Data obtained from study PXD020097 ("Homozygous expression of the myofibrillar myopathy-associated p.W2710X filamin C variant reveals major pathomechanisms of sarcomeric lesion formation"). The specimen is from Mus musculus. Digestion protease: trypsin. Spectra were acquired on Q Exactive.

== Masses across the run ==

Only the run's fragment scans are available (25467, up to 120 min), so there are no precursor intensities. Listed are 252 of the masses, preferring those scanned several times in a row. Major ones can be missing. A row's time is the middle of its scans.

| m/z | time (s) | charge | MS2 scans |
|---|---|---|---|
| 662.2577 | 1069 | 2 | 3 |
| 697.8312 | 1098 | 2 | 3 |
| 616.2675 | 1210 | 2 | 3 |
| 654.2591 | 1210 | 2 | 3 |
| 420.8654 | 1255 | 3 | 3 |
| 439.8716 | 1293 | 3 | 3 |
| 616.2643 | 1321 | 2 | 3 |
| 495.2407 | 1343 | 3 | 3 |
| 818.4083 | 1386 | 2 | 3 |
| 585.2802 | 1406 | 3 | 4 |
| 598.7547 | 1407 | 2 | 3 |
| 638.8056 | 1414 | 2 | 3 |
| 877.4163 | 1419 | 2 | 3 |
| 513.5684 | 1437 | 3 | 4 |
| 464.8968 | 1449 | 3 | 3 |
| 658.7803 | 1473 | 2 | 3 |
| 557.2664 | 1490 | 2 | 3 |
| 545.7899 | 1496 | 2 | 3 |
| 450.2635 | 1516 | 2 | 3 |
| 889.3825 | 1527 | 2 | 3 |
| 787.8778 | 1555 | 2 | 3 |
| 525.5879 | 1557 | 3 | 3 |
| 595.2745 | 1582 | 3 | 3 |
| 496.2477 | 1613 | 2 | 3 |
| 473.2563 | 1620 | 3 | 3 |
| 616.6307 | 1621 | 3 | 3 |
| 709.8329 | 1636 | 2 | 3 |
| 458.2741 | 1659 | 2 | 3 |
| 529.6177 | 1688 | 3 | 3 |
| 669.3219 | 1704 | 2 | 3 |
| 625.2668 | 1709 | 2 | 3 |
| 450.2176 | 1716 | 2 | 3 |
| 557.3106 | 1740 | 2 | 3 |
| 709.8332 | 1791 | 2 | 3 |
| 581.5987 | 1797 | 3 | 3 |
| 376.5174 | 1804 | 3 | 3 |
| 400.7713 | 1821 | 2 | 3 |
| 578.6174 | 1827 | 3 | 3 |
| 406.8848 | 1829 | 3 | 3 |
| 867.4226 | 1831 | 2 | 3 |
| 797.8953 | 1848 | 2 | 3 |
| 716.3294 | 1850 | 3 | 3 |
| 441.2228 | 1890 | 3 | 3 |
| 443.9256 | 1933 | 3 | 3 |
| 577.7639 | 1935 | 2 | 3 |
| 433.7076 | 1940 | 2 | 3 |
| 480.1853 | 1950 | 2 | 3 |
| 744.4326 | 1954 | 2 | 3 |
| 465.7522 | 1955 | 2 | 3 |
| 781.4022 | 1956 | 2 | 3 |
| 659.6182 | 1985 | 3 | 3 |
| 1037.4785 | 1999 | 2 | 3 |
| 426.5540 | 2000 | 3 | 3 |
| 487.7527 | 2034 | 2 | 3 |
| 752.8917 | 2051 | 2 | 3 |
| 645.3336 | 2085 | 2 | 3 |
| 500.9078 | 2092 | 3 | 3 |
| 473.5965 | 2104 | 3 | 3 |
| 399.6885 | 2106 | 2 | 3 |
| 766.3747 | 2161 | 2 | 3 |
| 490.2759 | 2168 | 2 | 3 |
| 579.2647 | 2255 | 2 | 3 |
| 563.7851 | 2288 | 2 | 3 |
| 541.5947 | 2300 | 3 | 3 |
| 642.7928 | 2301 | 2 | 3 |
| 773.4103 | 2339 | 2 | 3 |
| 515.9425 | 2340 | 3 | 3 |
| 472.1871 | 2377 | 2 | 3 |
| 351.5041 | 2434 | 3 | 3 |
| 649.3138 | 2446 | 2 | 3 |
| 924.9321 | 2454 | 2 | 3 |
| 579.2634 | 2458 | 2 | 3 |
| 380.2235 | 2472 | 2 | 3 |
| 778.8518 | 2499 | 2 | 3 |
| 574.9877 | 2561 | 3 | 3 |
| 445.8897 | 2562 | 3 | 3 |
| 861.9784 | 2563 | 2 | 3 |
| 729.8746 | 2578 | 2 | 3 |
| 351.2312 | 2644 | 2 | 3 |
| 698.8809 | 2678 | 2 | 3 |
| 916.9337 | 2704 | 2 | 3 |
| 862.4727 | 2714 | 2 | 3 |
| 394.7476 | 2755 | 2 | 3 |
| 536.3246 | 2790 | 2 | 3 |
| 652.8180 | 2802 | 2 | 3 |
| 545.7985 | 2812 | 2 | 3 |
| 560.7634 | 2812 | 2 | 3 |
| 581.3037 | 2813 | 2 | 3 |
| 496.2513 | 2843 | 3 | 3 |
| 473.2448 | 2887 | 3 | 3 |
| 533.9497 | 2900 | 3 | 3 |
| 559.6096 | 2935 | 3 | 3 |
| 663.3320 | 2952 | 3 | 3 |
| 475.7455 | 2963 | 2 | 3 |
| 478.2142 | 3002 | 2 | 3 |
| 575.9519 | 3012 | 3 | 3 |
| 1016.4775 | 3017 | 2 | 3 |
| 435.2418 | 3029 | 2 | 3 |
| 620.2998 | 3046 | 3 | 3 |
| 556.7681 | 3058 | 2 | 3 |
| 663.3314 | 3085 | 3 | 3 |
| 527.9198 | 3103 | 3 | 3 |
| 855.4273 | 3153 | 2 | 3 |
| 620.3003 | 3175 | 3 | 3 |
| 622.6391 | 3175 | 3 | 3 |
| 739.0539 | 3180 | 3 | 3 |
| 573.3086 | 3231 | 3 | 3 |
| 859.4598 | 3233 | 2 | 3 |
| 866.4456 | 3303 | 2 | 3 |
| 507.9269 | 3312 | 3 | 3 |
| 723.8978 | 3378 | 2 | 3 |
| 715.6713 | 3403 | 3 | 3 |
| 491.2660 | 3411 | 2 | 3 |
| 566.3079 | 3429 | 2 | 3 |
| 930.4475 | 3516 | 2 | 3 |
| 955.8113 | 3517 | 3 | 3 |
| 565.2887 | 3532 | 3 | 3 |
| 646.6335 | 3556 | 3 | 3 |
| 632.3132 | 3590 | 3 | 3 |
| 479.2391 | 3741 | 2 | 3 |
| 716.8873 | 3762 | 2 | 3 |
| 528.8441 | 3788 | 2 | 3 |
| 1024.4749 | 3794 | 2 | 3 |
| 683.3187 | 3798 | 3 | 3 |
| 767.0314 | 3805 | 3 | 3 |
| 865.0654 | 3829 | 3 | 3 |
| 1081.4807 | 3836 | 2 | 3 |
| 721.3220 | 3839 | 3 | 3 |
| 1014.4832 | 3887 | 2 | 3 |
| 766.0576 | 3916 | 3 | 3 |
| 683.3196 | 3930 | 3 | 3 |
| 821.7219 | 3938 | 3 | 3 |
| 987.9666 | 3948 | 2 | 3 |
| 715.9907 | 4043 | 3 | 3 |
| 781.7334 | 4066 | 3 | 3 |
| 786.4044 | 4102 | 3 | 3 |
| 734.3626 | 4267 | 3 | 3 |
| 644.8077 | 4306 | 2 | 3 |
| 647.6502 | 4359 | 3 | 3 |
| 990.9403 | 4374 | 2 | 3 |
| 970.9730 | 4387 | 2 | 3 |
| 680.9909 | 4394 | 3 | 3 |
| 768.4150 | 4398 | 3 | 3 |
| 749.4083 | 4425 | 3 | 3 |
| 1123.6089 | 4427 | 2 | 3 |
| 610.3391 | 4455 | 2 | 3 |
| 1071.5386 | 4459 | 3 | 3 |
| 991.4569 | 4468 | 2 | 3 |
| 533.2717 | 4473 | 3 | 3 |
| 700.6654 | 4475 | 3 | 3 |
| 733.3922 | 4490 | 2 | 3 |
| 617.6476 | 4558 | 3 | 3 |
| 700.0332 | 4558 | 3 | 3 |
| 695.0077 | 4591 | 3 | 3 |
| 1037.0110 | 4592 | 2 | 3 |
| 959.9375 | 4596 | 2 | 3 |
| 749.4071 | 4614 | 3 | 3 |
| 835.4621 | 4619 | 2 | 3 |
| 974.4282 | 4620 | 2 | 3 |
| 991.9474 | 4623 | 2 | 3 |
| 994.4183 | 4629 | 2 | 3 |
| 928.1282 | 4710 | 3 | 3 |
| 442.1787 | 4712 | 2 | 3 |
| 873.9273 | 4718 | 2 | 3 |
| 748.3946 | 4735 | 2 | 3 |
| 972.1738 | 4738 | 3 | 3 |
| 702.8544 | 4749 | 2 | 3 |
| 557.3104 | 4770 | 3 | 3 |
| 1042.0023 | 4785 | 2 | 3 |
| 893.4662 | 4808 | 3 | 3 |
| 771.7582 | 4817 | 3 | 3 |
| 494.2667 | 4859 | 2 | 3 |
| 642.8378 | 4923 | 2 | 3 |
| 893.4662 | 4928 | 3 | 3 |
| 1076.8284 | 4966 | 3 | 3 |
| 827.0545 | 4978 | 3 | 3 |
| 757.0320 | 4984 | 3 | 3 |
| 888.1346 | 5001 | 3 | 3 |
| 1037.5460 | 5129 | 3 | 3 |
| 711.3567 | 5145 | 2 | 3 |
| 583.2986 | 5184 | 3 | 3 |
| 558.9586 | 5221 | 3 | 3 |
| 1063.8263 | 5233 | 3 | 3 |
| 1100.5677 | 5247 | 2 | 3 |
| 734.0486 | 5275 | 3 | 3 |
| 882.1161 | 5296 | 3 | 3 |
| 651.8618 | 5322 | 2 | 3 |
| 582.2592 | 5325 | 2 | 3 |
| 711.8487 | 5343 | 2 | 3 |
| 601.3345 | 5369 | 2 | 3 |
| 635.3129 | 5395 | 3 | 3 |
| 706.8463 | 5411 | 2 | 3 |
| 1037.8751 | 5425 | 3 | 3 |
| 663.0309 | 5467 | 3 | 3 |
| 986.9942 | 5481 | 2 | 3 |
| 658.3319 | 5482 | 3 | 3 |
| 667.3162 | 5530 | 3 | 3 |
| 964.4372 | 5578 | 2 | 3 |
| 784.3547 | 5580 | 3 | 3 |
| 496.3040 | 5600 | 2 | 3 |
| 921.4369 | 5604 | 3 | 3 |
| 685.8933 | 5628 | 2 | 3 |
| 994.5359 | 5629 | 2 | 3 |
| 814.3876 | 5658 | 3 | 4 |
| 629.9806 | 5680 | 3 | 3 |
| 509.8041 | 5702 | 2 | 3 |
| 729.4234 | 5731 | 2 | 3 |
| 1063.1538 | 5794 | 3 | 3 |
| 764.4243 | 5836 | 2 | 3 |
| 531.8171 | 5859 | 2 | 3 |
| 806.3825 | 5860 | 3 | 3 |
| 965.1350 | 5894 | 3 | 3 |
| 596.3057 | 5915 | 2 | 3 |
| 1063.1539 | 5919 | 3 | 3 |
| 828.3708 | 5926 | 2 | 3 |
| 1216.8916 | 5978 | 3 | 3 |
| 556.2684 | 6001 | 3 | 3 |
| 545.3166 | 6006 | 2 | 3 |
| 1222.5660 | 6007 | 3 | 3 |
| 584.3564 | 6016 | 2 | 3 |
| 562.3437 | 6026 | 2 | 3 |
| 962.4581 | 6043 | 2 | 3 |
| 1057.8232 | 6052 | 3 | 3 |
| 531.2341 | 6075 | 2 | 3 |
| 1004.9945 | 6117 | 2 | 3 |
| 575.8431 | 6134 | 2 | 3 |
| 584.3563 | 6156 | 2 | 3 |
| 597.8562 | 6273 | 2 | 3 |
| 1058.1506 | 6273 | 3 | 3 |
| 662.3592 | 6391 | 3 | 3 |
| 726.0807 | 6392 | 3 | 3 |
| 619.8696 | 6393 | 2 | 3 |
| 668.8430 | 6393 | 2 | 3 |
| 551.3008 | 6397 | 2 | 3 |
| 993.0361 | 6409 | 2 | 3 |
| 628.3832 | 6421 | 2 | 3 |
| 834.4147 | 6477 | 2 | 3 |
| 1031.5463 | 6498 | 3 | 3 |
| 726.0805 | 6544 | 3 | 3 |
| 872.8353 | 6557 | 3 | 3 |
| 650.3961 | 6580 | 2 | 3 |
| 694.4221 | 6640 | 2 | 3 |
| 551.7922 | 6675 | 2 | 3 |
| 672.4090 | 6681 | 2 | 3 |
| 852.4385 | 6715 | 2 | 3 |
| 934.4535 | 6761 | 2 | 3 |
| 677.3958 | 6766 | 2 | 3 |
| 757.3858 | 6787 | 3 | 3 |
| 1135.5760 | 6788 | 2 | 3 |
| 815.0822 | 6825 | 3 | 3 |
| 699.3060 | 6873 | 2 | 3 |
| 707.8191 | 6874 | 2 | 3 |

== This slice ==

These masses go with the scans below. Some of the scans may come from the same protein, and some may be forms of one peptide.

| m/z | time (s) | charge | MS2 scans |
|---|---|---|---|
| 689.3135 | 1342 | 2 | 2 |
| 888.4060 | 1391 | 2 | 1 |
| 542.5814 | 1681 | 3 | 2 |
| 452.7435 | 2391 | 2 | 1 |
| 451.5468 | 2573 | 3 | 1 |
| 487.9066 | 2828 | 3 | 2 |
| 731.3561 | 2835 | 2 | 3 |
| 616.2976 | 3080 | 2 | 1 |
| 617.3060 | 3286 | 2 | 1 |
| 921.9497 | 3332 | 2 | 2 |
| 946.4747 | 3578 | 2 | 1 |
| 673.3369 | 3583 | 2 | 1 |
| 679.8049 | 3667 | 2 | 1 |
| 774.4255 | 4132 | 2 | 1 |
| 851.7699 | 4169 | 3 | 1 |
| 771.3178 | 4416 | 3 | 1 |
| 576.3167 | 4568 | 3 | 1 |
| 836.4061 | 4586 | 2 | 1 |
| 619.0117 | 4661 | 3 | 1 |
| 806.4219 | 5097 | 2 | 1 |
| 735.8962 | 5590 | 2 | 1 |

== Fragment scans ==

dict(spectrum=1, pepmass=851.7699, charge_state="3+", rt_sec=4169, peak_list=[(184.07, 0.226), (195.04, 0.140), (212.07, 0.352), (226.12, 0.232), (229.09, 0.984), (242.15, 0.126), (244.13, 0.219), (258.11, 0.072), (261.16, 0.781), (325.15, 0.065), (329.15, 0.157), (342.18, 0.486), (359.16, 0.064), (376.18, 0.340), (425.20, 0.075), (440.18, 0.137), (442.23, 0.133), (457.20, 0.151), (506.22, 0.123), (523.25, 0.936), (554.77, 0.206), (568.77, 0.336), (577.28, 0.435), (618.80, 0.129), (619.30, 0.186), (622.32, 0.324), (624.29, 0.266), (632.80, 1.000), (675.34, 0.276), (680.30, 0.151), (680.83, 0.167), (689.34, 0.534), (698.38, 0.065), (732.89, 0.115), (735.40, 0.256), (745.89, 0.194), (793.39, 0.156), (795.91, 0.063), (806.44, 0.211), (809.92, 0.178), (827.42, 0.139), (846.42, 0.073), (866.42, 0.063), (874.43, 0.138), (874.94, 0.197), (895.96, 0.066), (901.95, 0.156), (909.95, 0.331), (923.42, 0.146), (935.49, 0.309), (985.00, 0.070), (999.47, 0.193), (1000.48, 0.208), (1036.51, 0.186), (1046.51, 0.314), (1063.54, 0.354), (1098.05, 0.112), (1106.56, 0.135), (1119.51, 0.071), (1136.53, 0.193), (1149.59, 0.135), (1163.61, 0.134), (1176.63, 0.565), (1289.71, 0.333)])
Sequence: NNIDKLEGDHQLIQEALVFDNK 99%
Fragment assignments:
- b2-NH3, 212.07
- b2, 229.09
- int(QL), 242.15
- y2-NH3, 244.13
- int(QE), 258.11
- y2, 261.16
- b3-NH3, 325.15
- int(QEA), 329.15
- b3, 342.18
- y3-NH3, 359.16
- y3, 376.18
- b4-NH3, 440.18
- int(IQEA), 442.23
- b4, 457.20
- y4-NH3, 506.22
- y4, 523.25
- b10²⁺, 568.77
- y5, 622.32
- b11-NH3²⁺, 624.29
- b11²⁺, 632.80
- b12-NH3²⁺, 680.83
- b12²⁺, 689.34
- b6, 698.38
- y6, 735.40
- b13²⁺, 745.89
- y7, 806.44
- b14²⁺, 809.92
- b7, 827.42
- b15²⁺, 874.43
- b15²⁺ 13C, 874.94
- b16²⁺, 909.95
- y8, 935.49
- y17²⁺, 985.00
- b9, 999.47
- b9 13C, 1000.48
- y9-NH3, 1046.51
- y9, 1063.54
- y19-NH3²⁺, 1098.05
- y19²⁺, 1106.56
- b10-NH3, 1119.51
- b10, 1136.53
- y10, 1176.63
- y11, 1289.71

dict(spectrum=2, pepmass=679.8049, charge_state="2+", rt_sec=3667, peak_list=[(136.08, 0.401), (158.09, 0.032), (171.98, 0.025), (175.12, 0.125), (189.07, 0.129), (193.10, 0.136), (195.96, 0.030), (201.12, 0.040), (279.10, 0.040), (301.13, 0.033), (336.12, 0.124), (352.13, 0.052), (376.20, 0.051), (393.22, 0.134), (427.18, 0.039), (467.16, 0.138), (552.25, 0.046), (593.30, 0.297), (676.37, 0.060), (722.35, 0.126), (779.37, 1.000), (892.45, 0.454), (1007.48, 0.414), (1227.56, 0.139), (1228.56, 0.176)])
Sequence: MGYDLGEAEFAR 99%
Fragment assignments:
- Y immonium, 136.08
- y1-NH3, 158.09
- y1, 175.12
- b2, 189.07
- int(YD), 279.10
- int(GYD), 336.12
- b3, 352.13
- y3-NH3, 376.20
- y3, 393.22
- b4, 467.16
- y5, 593.30
- y6, 722.35
- y7, 779.37
- y8, 892.45
- y9, 1007.48
- y11, 1227.56
- y11 13C, 1228.56

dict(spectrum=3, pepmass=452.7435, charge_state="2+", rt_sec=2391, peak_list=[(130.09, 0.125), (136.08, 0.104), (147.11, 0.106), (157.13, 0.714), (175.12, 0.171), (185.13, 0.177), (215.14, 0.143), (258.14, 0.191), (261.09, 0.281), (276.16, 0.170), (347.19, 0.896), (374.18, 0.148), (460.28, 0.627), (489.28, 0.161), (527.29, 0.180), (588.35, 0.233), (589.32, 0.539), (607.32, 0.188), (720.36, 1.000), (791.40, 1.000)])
Sequence: LAMEIAEK 99%
Fragment assignments:
- y1-NH3, 130.09
- y1, 147.11
- a2, 157.13
- b2, 185.13
- y2-H2O, 258.14
- int(ME), 261.09
- y2, 276.16
- y3, 347.19
- int(MEI), 374.18
- y4, 460.28
- y5, 589.32
- y6, 720.36
- y7, 791.40

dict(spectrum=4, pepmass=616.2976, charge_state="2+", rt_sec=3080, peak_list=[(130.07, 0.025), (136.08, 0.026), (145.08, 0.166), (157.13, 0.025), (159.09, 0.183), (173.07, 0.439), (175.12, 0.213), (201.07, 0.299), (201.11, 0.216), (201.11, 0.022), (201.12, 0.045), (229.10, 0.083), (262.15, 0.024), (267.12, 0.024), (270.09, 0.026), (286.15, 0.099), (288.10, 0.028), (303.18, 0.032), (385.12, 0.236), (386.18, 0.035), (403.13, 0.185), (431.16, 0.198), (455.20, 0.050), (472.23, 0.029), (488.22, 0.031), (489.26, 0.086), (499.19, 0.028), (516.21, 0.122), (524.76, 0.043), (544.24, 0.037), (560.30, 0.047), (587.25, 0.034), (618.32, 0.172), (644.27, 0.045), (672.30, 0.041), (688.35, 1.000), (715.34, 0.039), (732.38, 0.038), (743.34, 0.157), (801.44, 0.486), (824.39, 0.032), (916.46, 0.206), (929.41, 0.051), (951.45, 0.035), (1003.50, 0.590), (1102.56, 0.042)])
Sequence: no reliable match

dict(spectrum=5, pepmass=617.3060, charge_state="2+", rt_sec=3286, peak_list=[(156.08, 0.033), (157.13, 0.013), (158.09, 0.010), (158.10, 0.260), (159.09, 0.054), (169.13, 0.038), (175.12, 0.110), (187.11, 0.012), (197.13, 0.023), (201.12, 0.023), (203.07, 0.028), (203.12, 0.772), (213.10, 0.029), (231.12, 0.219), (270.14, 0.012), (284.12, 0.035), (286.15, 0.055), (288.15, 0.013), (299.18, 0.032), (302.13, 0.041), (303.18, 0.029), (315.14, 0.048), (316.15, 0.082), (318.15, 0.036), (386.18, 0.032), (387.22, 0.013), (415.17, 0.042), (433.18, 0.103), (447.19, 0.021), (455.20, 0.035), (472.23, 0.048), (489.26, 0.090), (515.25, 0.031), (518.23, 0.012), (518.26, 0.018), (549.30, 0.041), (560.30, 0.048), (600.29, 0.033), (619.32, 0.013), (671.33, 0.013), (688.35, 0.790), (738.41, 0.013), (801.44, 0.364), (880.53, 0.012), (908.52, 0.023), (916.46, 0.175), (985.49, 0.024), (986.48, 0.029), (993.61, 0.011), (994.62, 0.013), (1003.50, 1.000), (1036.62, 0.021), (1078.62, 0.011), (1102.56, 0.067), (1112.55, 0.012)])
Sequence: MVSDIAGAWQR 99%
Fragment assignments:
- y1-NH3, 158.09
- W immonium, 159.09
- y1, 175.12
- int(VS), 187.11
- int(SD), 203.07
- a2, 203.12
- b2, 231.12
- int(VSD-H2O), 284.12
- y2-NH3, 286.15
- int(VSD), 302.13
- y2, 303.18
- int(WQ), 315.14
- int(SDI), 316.15
- b3, 318.15
- int(AWQ), 386.18
- b4-H2O, 415.17
- b4, 433.18
- y3-NH3, 472.23
- y3, 489.26
- y4, 560.30
- y5-NH3, 600.29
- y6-NH3, 671.33
- y6, 688.35
- y7, 801.44
- y8, 916.46
- y9-H2O, 985.49
- y9-NH3, 986.48
- y9, 1003.50
- y10, 1102.56

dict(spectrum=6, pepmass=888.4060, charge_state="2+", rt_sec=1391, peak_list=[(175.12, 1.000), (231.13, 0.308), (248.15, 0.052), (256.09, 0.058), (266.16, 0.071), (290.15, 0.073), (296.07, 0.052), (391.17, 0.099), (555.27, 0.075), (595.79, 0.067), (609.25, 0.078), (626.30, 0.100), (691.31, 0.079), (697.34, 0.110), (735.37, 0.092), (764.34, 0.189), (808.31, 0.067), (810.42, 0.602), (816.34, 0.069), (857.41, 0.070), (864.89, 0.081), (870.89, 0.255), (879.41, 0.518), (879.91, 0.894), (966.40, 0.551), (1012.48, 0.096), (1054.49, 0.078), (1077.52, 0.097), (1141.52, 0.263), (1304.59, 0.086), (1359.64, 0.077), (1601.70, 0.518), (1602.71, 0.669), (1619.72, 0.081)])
Sequence: KHEAFESDLAAHQDR with a sodium ion in place of a proton (+21.982 Da) (unlocalised) 90%
Fragment assignments:
- y1, 175.12
- b2-H2O, 248.15
- b2, 266.16
- y2, 290.15
- y4, 555.27
- y5, 626.30
- y6, 697.34
- b6, 764.34
- y7, 810.42
- precursor-H2O²⁺, 879.41
- precursor-NH3²⁺, 879.91
- b8, 966.40
- y9, 1012.48
- y10, 1141.52
- y12, 1359.64
- b14, 1601.70
- b14 13C, 1602.71

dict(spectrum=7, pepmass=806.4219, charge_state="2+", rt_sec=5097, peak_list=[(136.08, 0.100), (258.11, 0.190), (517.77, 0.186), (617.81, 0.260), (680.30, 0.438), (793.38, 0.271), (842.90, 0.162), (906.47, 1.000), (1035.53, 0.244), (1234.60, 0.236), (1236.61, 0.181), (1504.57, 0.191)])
Sequence: LEGDHQLIQEALVF 85%
Fragment assignments:
- int(QE), 258.11
- b9²⁺, 517.77
- b11²⁺, 617.81
- b6, 680.30
- b7, 793.38
- b8, 906.47
- b11, 1234.60

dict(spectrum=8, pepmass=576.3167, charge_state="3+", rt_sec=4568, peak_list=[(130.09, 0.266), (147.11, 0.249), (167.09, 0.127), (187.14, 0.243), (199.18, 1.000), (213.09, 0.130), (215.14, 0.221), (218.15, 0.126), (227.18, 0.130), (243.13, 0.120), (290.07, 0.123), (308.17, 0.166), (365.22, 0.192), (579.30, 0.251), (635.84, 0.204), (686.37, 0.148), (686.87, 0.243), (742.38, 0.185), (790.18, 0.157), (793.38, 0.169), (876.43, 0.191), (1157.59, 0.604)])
Sequence: LLETIDQLH(cam)LEFAK 50%; or LLETIDQLHLE(cam)FAK 10%; or LLETID(cam)QLHLEFAK 10%
Positional isomers that this scan does not fully resolve.
Fragment assignments (best match):
- y1-NH3, 130.09
- y1, 147.11
- int(TI-CO), 187.14
- a2, 199.18
- int(TI), 215.14
- y2, 218.15
- b2, 227.18
- int(LE), 243.13
- int(LH(cam)), 308.17
- y3, 365.22
- y9²⁺, 579.30
- y10²⁺, 635.84
- y11²⁺, 686.37
- y11²⁺ 13C, 686.87
- y9, 1157.59

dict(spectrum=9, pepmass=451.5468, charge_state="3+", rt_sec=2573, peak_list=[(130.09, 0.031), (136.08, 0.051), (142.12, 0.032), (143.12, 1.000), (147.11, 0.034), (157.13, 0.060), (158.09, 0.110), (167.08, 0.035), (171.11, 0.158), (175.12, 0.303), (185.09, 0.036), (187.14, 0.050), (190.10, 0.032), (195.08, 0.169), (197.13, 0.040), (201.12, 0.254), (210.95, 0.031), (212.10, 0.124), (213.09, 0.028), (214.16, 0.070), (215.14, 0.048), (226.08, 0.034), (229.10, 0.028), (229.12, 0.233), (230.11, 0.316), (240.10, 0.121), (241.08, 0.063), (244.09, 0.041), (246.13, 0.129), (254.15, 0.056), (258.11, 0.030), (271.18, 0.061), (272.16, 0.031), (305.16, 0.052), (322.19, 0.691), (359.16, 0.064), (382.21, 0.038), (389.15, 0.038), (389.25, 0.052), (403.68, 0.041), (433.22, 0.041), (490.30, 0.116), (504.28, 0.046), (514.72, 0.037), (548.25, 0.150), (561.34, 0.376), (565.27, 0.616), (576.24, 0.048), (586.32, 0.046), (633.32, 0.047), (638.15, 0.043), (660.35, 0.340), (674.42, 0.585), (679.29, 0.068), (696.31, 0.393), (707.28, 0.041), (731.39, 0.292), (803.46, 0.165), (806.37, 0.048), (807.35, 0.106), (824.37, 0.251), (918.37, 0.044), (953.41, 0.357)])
Sequence: GITQEQMNEFR 99%
Fragment assignments:
- a2, 143.12
- y1-NH3, 158.09
- b2, 171.11
- y1, 175.12
- int(IT-CO), 187.14
- int(IT-H2O), 197.13
- int(TQ-H2O), 212.10
- int(IT), 215.14
- int(NE-H2O), 226.08
- int(TQ), 230.11
- int(QE-H2O), 240.10
- int(NE), 244.09
- b3-H2O, 254.15
- int(QE), 258.11
- b3, 272.16
- y2-NH3, 305.16
- y2, 322.19
- int(TQE), 359.16
- b4-H2O, 382.21
- int(EQM), 389.15
- y6-H2O²⁺, 403.68
- y3-H2O, 433.22
- y4-NH3, 548.25
- y4, 565.27
- y5-NH3, 679.29
- y5, 696.31
- y6-H2O, 806.37
- y6-NH3, 807.35
- y6, 824.37
- y7, 953.41

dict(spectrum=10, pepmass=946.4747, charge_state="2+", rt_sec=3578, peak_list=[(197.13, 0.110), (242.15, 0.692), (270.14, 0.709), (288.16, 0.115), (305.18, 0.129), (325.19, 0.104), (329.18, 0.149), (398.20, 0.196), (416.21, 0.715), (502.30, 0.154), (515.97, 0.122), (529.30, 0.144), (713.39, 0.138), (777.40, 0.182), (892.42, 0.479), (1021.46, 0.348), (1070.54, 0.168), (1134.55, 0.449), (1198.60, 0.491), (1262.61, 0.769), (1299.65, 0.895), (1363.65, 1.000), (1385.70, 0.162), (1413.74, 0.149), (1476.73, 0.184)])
Sequence: SSIQITGALEDQM(ox)NQLK 99%
Fragment assignments:
- int(IQ), 242.15
- b3-H2O, 270.14
- b3, 288.16
- int(SIQ), 329.18
- b4-H2O, 398.20
- b4, 416.21
- y4, 502.30
- b5, 529.30
- y6-CH4SO, 713.39
- y6, 777.40
- y7, 892.42
- y8, 1021.46
- y9, 1134.55
- y11-CH4SO, 1198.60
- y11, 1262.61
- y12-CH4SO, 1299.65
- y12, 1363.65
- y13, 1476.73

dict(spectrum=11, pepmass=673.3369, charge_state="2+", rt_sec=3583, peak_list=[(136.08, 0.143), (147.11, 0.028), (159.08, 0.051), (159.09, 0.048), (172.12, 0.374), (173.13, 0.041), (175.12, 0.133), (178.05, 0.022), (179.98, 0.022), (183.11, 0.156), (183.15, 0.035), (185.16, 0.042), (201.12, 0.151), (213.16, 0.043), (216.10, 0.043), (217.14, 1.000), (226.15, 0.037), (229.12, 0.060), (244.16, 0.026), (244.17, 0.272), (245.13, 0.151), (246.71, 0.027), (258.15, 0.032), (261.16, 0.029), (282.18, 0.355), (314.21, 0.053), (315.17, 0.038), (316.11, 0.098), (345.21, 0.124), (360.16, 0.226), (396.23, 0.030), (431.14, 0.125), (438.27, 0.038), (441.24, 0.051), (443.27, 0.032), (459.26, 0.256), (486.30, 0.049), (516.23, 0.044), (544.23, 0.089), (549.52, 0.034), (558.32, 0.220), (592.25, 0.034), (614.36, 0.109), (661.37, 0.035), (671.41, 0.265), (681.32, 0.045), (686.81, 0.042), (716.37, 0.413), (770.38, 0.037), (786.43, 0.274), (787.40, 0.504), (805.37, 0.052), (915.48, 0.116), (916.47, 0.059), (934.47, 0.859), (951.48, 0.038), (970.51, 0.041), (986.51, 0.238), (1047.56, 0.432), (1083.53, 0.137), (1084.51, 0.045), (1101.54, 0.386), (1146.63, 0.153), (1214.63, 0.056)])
Sequence: MLDAEDIVNTPK 99%
Fragment assignments:
- y1, 147.11
- int(IV-CO), 185.16
- int(LD-CO), 201.12
- int(IV), 213.16
- int(NT), 216.10
- a2, 217.14
- y2-H2O, 226.15
- int(LD), 229.12
- y2, 244.17
- b2, 245.13
- int(VNT), 315.17
- int(DAE), 316.11
- y3, 345.21
- b3, 360.16
- int(DAED), 431.14
- y4-H2O, 441.24
- y4, 459.26
- y5, 558.32
- y6, 671.41
- y7, 786.43
- y8, 915.48
- y9, 986.51
- y10-H2O, 1083.53
- y10, 1101.54
- y11, 1214.63

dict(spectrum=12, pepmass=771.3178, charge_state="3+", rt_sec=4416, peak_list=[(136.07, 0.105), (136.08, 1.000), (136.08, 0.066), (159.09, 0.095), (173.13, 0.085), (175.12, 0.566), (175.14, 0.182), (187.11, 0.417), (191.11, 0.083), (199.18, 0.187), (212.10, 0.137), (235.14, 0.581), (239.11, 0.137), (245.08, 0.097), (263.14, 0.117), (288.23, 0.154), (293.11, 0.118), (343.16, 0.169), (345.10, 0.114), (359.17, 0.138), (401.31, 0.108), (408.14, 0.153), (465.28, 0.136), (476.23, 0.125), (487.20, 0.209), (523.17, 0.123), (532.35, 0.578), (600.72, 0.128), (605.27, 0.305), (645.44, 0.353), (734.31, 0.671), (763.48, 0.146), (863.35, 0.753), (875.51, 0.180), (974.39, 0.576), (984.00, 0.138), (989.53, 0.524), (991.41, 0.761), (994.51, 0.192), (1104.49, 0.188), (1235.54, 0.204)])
Sequence: YVYDEDEYMIQEEEWDR 99%
Fragment assignments:
- Y immonium, 136.08
- W immonium, 159.09
- y1, 175.12
- a2, 235.14
- int(DE), 245.08
- b2, 263.14
- int(EY), 293.11
- int(YDE), 408.14
- y3, 476.23
- y7-H2O²⁺, 487.20
- int(YDED), 523.17
- y4, 605.27
- y5, 734.31
- y6, 863.35
- y7-NH3, 974.39
- y7, 991.41
- y8, 1104.49
- y9, 1235.54

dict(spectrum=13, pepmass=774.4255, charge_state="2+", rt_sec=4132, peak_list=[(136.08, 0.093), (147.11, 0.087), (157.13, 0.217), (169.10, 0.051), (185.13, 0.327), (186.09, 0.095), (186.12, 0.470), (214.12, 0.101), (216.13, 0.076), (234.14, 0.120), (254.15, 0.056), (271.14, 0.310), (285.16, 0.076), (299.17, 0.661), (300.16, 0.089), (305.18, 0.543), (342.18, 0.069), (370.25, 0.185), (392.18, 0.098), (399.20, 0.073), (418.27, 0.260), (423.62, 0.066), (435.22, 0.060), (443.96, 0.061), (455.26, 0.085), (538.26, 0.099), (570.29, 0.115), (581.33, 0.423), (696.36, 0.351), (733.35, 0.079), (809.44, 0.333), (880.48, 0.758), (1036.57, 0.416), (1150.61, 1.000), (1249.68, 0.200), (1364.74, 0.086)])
Sequence: IANVNK(fo)ALDYIASK 90%
Fragment assignments:
- Y immonium, 136.08
- y1, 147.11
- a2, 157.13
- b2, 185.13
- int(AN), 186.09
- int(NV-CO), 186.12
- int(NV), 214.12
- y2-H2O, 216.13
- y2, 234.14
- int(NK(fo)), 271.14
- int(ANV), 285.16
- b3, 299.17
- int(ALD), 300.16
- y3, 305.18
- int(NK(fo)A), 342.18
- int(LDY), 392.18
- int(ANVN), 399.20
- y4, 418.27
- int(YIAS), 435.22
- int(NK(fo)AL), 455.26
- y5, 581.33
- y6, 696.36
- y7, 809.44
- y8, 880.48
- y9, 1036.57
- y10, 1150.61
- y11, 1249.68

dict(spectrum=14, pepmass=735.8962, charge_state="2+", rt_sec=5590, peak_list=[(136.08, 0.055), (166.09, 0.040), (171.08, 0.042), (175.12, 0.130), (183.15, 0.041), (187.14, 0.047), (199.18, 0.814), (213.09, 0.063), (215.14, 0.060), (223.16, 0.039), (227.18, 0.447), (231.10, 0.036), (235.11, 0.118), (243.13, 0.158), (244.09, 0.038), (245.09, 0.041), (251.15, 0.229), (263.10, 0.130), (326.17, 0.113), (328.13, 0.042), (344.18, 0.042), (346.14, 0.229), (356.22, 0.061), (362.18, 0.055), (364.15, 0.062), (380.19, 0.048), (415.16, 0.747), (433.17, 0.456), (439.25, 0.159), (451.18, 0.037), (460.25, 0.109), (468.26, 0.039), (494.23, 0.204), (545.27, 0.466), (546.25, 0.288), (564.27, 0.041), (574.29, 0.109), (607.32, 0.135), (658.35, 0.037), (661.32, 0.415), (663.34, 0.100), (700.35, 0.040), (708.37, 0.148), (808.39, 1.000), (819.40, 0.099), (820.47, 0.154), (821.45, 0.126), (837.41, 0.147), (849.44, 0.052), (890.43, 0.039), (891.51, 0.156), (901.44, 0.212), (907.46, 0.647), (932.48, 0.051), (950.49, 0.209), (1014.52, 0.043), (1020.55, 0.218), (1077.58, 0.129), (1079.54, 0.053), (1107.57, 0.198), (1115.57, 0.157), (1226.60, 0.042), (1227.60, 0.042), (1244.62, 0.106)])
Sequence: LLETIDQLHLEF 99%
Fragment assignments:
- y1, 166.09
- a2, 199.18
- b2, 227.18
- int(LET-H2O), 326.17
- int(LET), 344.18
- b3, 356.22
- int(HLE-H2O), 362.18
- int(HLE), 380.19
- b4-H2O, 439.25
- int(DQLH), 494.23
- y4, 545.27
- y5, 658.35
- y7, 901.44
- y8, 1014.52
- y9, 1115.57
- y10-H2O, 1226.60
- y10-H2O 13C, 1227.60
- y10, 1244.62

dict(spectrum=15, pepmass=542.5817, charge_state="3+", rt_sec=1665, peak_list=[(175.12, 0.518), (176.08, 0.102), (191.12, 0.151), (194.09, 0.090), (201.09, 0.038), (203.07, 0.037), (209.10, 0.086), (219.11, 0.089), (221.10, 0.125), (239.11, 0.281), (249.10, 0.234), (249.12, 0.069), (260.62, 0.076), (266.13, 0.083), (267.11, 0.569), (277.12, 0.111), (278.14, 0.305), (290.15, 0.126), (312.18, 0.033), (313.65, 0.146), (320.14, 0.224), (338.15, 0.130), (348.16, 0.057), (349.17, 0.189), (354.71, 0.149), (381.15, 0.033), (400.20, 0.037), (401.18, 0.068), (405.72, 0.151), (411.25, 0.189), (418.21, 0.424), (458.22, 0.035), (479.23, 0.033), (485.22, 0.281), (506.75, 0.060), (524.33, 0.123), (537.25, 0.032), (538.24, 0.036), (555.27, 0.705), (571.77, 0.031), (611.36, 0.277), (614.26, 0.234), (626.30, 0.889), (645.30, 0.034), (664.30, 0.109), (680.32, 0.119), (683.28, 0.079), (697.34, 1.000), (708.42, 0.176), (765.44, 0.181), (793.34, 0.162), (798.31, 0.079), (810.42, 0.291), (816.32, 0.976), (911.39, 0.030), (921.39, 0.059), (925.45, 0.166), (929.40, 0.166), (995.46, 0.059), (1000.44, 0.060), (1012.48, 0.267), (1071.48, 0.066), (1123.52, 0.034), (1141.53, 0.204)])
Relative to scan 6, the neutral mass is about 150.07 Da lighter. Shared peaks include scan 6's y1, y2, y4, y5, y6, y7, y9 and y10. Shifted by that mass: scan 6's b6 to 614.26 (b5 here), b8 to 816.32 (b7 here).
Sequence: HEAFESDLAAHQDR 99%
Fragment assignments:
- y1, 175.12
- int(AF-CO), 191.12
- int(EA), 201.09
- int(SD), 203.07
- int(AH), 209.10
- int(AF), 219.11
- a2, 239.11
- b2-H2O, 249.10
- int(FE-CO), 249.12
- int(HQ), 266.13
- b2, 267.11
- int(FE), 277.12
- y4²⁺, 278.14
- y2, 290.15
- y5²⁺, 313.65
- b3-H2O, 320.14
- b3, 338.15
- int(EAF), 348.16
- y6²⁺, 349.17
- int(HQD), 381.15
- y3-H2O, 400.20
- y3-NH3, 401.18
- y7²⁺, 405.72
- y3, 418.21
- b4, 485.22
- y9²⁺, 506.75
- y4-NH3, 538.24
- y4, 555.27
- b5, 614.26
- y5, 626.30
- y12²⁺, 680.32
- b6-H2O, 683.28
- y6, 697.34
- b7-H2O, 798.31
- y7, 810.42
- b7, 816.32
- b8-H2O, 911.39
- y8, 925.45
- b8, 929.40
- y9-NH3, 995.46
- b9, 1000.44
- y9, 1012.48
- b10, 1071.48
- y10-H2O, 1123.52
- y10, 1141.53

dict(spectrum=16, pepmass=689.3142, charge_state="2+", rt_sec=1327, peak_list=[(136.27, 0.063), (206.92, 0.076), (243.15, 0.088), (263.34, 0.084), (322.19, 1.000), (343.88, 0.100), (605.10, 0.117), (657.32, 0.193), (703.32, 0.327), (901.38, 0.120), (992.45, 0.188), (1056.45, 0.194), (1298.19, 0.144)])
Sequence: KNGLM(ox)DHEDFR 90%
Fragment assignments:
- b2, 243.15
- y2, 322.19
- precursor-CH4SO²⁺, 657.32
- y5, 703.32
- y7-CH4SO, 901.38
- b9-CH4SO, 992.45
- b9, 1056.45

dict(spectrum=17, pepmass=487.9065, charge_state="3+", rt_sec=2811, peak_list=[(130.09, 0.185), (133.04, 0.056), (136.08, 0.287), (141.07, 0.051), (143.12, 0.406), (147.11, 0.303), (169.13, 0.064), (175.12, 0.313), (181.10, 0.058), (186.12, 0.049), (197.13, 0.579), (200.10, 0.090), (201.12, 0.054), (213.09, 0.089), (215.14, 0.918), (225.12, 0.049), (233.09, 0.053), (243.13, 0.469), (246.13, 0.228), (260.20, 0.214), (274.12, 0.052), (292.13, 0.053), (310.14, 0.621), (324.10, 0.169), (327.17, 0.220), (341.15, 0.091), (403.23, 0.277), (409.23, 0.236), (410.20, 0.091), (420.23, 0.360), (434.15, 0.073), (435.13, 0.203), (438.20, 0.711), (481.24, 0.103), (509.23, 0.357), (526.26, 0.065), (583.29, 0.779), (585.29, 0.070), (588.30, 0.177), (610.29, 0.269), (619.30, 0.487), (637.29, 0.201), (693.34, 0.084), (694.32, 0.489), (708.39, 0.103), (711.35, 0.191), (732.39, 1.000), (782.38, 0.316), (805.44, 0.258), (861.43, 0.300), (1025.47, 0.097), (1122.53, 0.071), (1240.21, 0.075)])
Sequence: ELPPDQAQYC(cam)IK 99%
Fragment assignments:
- y1-NH3, 130.09
- C(cam) immonium, 133.04
- Y immonium, 136.08
- y1, 147.11
- a2, 215.14
- b2-H2O, 225.12
- b2, 243.13
- y2, 260.20
- int(PPD), 310.14
- int(PDQ), 341.15
- y3, 420.23
- int(PPDQ), 438.20
- int(PPDQA), 509.23
- y4, 583.29
- y10²⁺, 610.29
- int(PPDQAQ), 637.29
- y5-NH3, 694.32
- y5, 711.35
- y6, 782.38
- y8, 1025.47
- y9, 1122.53

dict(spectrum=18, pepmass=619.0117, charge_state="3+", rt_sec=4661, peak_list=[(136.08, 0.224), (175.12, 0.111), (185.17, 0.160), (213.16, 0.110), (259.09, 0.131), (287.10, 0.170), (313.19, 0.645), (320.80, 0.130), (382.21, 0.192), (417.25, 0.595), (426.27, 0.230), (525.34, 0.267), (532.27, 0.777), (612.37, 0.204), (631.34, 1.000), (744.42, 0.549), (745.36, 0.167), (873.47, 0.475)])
Sequence: GVK(fo)LVSIGAEEIVDGNVK 60%; or (fo)-GVKLVSIGAEEIVDGNVK 30%
Positional isomers that this scan does not fully resolve.
Fragment assignments (best match):
- int(LV-CO), 185.17
- int(LV), 213.16
- int(EE), 259.09
- int(DGN), 287.10
- b3, 313.19
- y4, 417.25
- b4, 426.27
- b5, 525.34
- y5, 532.27
- b6, 612.37
- y6, 631.34
- y7, 744.42
- y8, 873.47

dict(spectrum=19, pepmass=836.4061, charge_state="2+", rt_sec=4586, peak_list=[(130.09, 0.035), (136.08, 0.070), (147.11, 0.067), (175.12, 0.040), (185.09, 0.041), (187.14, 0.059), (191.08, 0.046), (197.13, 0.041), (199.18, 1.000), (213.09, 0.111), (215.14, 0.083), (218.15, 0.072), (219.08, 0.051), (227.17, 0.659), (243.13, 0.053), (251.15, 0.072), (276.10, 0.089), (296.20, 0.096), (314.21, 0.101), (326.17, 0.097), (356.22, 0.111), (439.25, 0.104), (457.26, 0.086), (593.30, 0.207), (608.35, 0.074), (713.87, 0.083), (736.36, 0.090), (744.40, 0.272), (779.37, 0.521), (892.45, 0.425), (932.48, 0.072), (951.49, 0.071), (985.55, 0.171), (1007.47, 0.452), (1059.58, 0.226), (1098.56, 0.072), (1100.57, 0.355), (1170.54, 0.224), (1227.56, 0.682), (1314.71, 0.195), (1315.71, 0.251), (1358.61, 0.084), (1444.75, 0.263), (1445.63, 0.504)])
Compared with scan 2, this peptide measures about 313.20 Da heavier. Shared peaks include that scan's y1, y5, y7, y8, y9 and y11.
Sequence: LISMGYDLGEAEFAR 99%
Fragment assignments:
- Y immonium, 136.08
- y1, 175.12
- int(SM-CO), 191.08
- a2, 199.18
- int(SM), 219.08
- b2, 227.17
- int(SMG), 276.10
- b3-H2O, 296.20
- b3, 314.21
- y5, 593.30
- y7, 779.37
- y8, 892.45
- y9, 1007.47
- y10, 1170.54
- y11, 1227.56
- y12, 1358.61
- y13, 1445.63

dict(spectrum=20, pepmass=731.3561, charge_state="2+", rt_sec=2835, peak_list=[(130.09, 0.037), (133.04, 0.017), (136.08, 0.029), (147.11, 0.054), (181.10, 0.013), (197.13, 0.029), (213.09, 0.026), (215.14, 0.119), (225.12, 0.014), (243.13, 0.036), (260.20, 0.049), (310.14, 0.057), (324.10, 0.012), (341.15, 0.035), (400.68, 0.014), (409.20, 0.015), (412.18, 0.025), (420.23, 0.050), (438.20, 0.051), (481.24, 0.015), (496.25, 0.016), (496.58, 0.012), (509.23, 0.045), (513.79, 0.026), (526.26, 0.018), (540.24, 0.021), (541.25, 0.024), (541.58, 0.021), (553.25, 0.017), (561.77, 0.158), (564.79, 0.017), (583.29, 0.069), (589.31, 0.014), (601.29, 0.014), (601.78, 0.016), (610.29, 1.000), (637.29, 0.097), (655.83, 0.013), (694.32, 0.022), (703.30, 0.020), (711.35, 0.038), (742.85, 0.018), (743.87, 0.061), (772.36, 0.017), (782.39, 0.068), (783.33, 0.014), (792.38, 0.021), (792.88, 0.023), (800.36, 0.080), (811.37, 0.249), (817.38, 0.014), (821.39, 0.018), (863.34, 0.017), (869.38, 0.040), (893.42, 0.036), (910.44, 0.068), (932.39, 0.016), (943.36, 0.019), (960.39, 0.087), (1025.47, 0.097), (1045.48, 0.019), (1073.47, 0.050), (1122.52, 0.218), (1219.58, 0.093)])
The same neutral mass as scan 17, at another charge and at about the same time. The peaks in common include scan 17's y2, y3, y4, y5, y6, y8, y9 and y10²⁺.
Sequence: ELPPDQAQYC(cam)IK 99%
Fragment assignments:
- y1-NH3, 130.09
- C(cam) immonium, 133.04
- Y immonium, 136.08
- y1, 147.11
- int(PD), 213.09
- a2, 215.14
- b2-H2O, 225.12
- b2, 243.13
- y2, 260.20
- int(PPD), 310.14
- int(YC(cam)), 324.10
- int(PDQ), 341.15
- int(PDQA), 412.18
- y3, 420.23
- int(PPDQ), 438.20
- int(PPDQA), 509.23
- int(PDQAQ), 540.24
- y9-NH3²⁺, 553.25
- y9²⁺, 561.77
- y4, 583.29
- y10-H2O²⁺, 601.29
- y10-NH3²⁺, 601.78
- y10²⁺, 610.29
- int(PPDQAQ), 637.29
- y5-NH3, 694.32
- int(PDQAQY), 703.30
- y5, 711.35
- y6, 782.39
- y7-NH3, 893.42
- y7, 910.44
- y8, 1025.47
- y9, 1122.52
- y10, 1219.58

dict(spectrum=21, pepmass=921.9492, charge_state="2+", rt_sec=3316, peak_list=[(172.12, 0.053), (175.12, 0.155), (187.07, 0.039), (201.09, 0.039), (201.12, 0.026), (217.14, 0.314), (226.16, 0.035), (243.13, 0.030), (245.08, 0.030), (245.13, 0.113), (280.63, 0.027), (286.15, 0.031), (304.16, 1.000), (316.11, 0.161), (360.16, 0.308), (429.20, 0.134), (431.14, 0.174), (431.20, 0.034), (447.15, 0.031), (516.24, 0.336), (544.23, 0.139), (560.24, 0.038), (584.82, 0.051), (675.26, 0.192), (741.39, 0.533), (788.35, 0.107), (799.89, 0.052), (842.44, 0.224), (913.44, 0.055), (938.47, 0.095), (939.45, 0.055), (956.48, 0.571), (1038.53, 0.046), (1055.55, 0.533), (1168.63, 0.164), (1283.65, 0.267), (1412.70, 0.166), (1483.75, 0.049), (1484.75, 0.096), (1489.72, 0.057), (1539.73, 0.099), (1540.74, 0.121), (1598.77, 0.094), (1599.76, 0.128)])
Relative to scan 11, the neutral mass is about 497.22 Da heavier. Recurring here: that scan's b2 and b3. Shifted by that mass: that scan's y2 to 741.39 (y6 here), y3 to 842.44 (y7 here), y4 to 956.48 (y8 here), y5 to 1055.55 (y9 here), y6 to 1168.63 (y10 here).
Sequence: MLDAEDIVNTPKPDER 99%
Fragment assignments:
- y1, 175.12
- int(DA), 187.07
- int(AE), 201.09
- a2, 217.14
- int(PK), 226.16
- int(ED), 245.08
- b2, 245.13
- y2-H2O, 286.15
- y2, 304.16
- int(DAE), 316.11
- b3, 360.16
- int(LDAE), 429.20
- int(DAED), 431.14
- b4, 431.20
- y4, 516.24
- b5, 560.24
- y10²⁺, 584.82
- b6, 675.26
- y6, 741.39
- b7, 788.35
- y14²⁺, 799.89
- y7, 842.44
- precursor-NH3²⁺, 913.44
- y8-H2O, 938.47
- y8-NH3, 939.45
- y8, 956.48
- y9-NH3, 1038.53
- y9, 1055.55
- y10, 1168.63
- y11, 1283.65
- y12, 1412.70
- y13, 1483.75
- b14, 1539.73
- b14 13C, 1540.74
- y14, 1598.77

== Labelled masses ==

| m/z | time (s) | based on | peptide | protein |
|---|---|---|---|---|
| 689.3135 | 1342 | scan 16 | KNGLM(ox)DHEDFR | Actn2 |
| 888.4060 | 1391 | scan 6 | KHEAFESDLAAHQDR + a sodium ion in place of a proton (+21.982 Da) (site open) | Actn2 (or a close relative) |
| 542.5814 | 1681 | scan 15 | HEAFESDLAAHQDR | Actn2 (or a close relative) |
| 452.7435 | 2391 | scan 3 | LAMEIAEK | Actn2 |
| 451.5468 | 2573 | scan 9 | GITQEQMNEFR | Actn2 |
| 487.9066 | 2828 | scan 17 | ELPPDQAQYC(cam)IK | Actn2 |
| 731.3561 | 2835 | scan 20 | ELPPDQAQYC(cam)IK | Actn2 |
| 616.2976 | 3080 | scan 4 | unassigned | - |
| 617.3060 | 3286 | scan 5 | MVSDIAGAWQR | Actn2 |
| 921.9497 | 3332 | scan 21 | MLDAEDIVNTPKPDER | Actn2 |
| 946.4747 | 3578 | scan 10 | SSIQITGALEDQM(ox)NQLK | Actn2 |
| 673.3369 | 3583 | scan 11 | MLDAEDIVNTPK | Actn2 (or a close relative) |
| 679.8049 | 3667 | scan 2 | MGYDLGEAEFAR | Actn2 |
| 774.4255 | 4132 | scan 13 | IANVNK(fo)ALDYIASK | Actn2 |
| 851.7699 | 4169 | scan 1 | NNIDKLEGDHQLIQEALVFDNK | Actn2 |
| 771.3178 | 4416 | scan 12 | YVYDEDEYMIQEEEWDR | Actn2 |
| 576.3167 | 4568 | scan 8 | LLETIDQLH(cam)LEFAK (uncertain) | Actn2, if the peptide is right |
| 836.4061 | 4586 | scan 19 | LISMGYDLGEAEFAR | Actn2 |
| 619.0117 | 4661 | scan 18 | GVK(fo)LVSIGAEEIVDGNVK (site uncertain) | Actn2 (or a close relative) |
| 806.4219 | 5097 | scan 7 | LEGDHQLIQEALVF | Actn2 |
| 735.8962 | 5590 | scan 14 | LLETIDQLHLEF | Actn2 |

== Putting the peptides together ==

- Scans 1, 2, 3, 5, 6, 7, 9, 10, 11, 12, 13, 14, 15, 16, 17, 18, 19, 20 and 21: 18 peptides of Alpha-actinin-2 (Actn2, Q9JI91). These scans cover residues 12-28, 97-128, 214-221, 228-243, 367-377, 443-457, 510-521, 663-679, 690-711, 749-759, 769-779, 782-796 and 853-864 of its 894 residues. 4 of the peptides could also come from a close relative. Scan 8 may belong here too.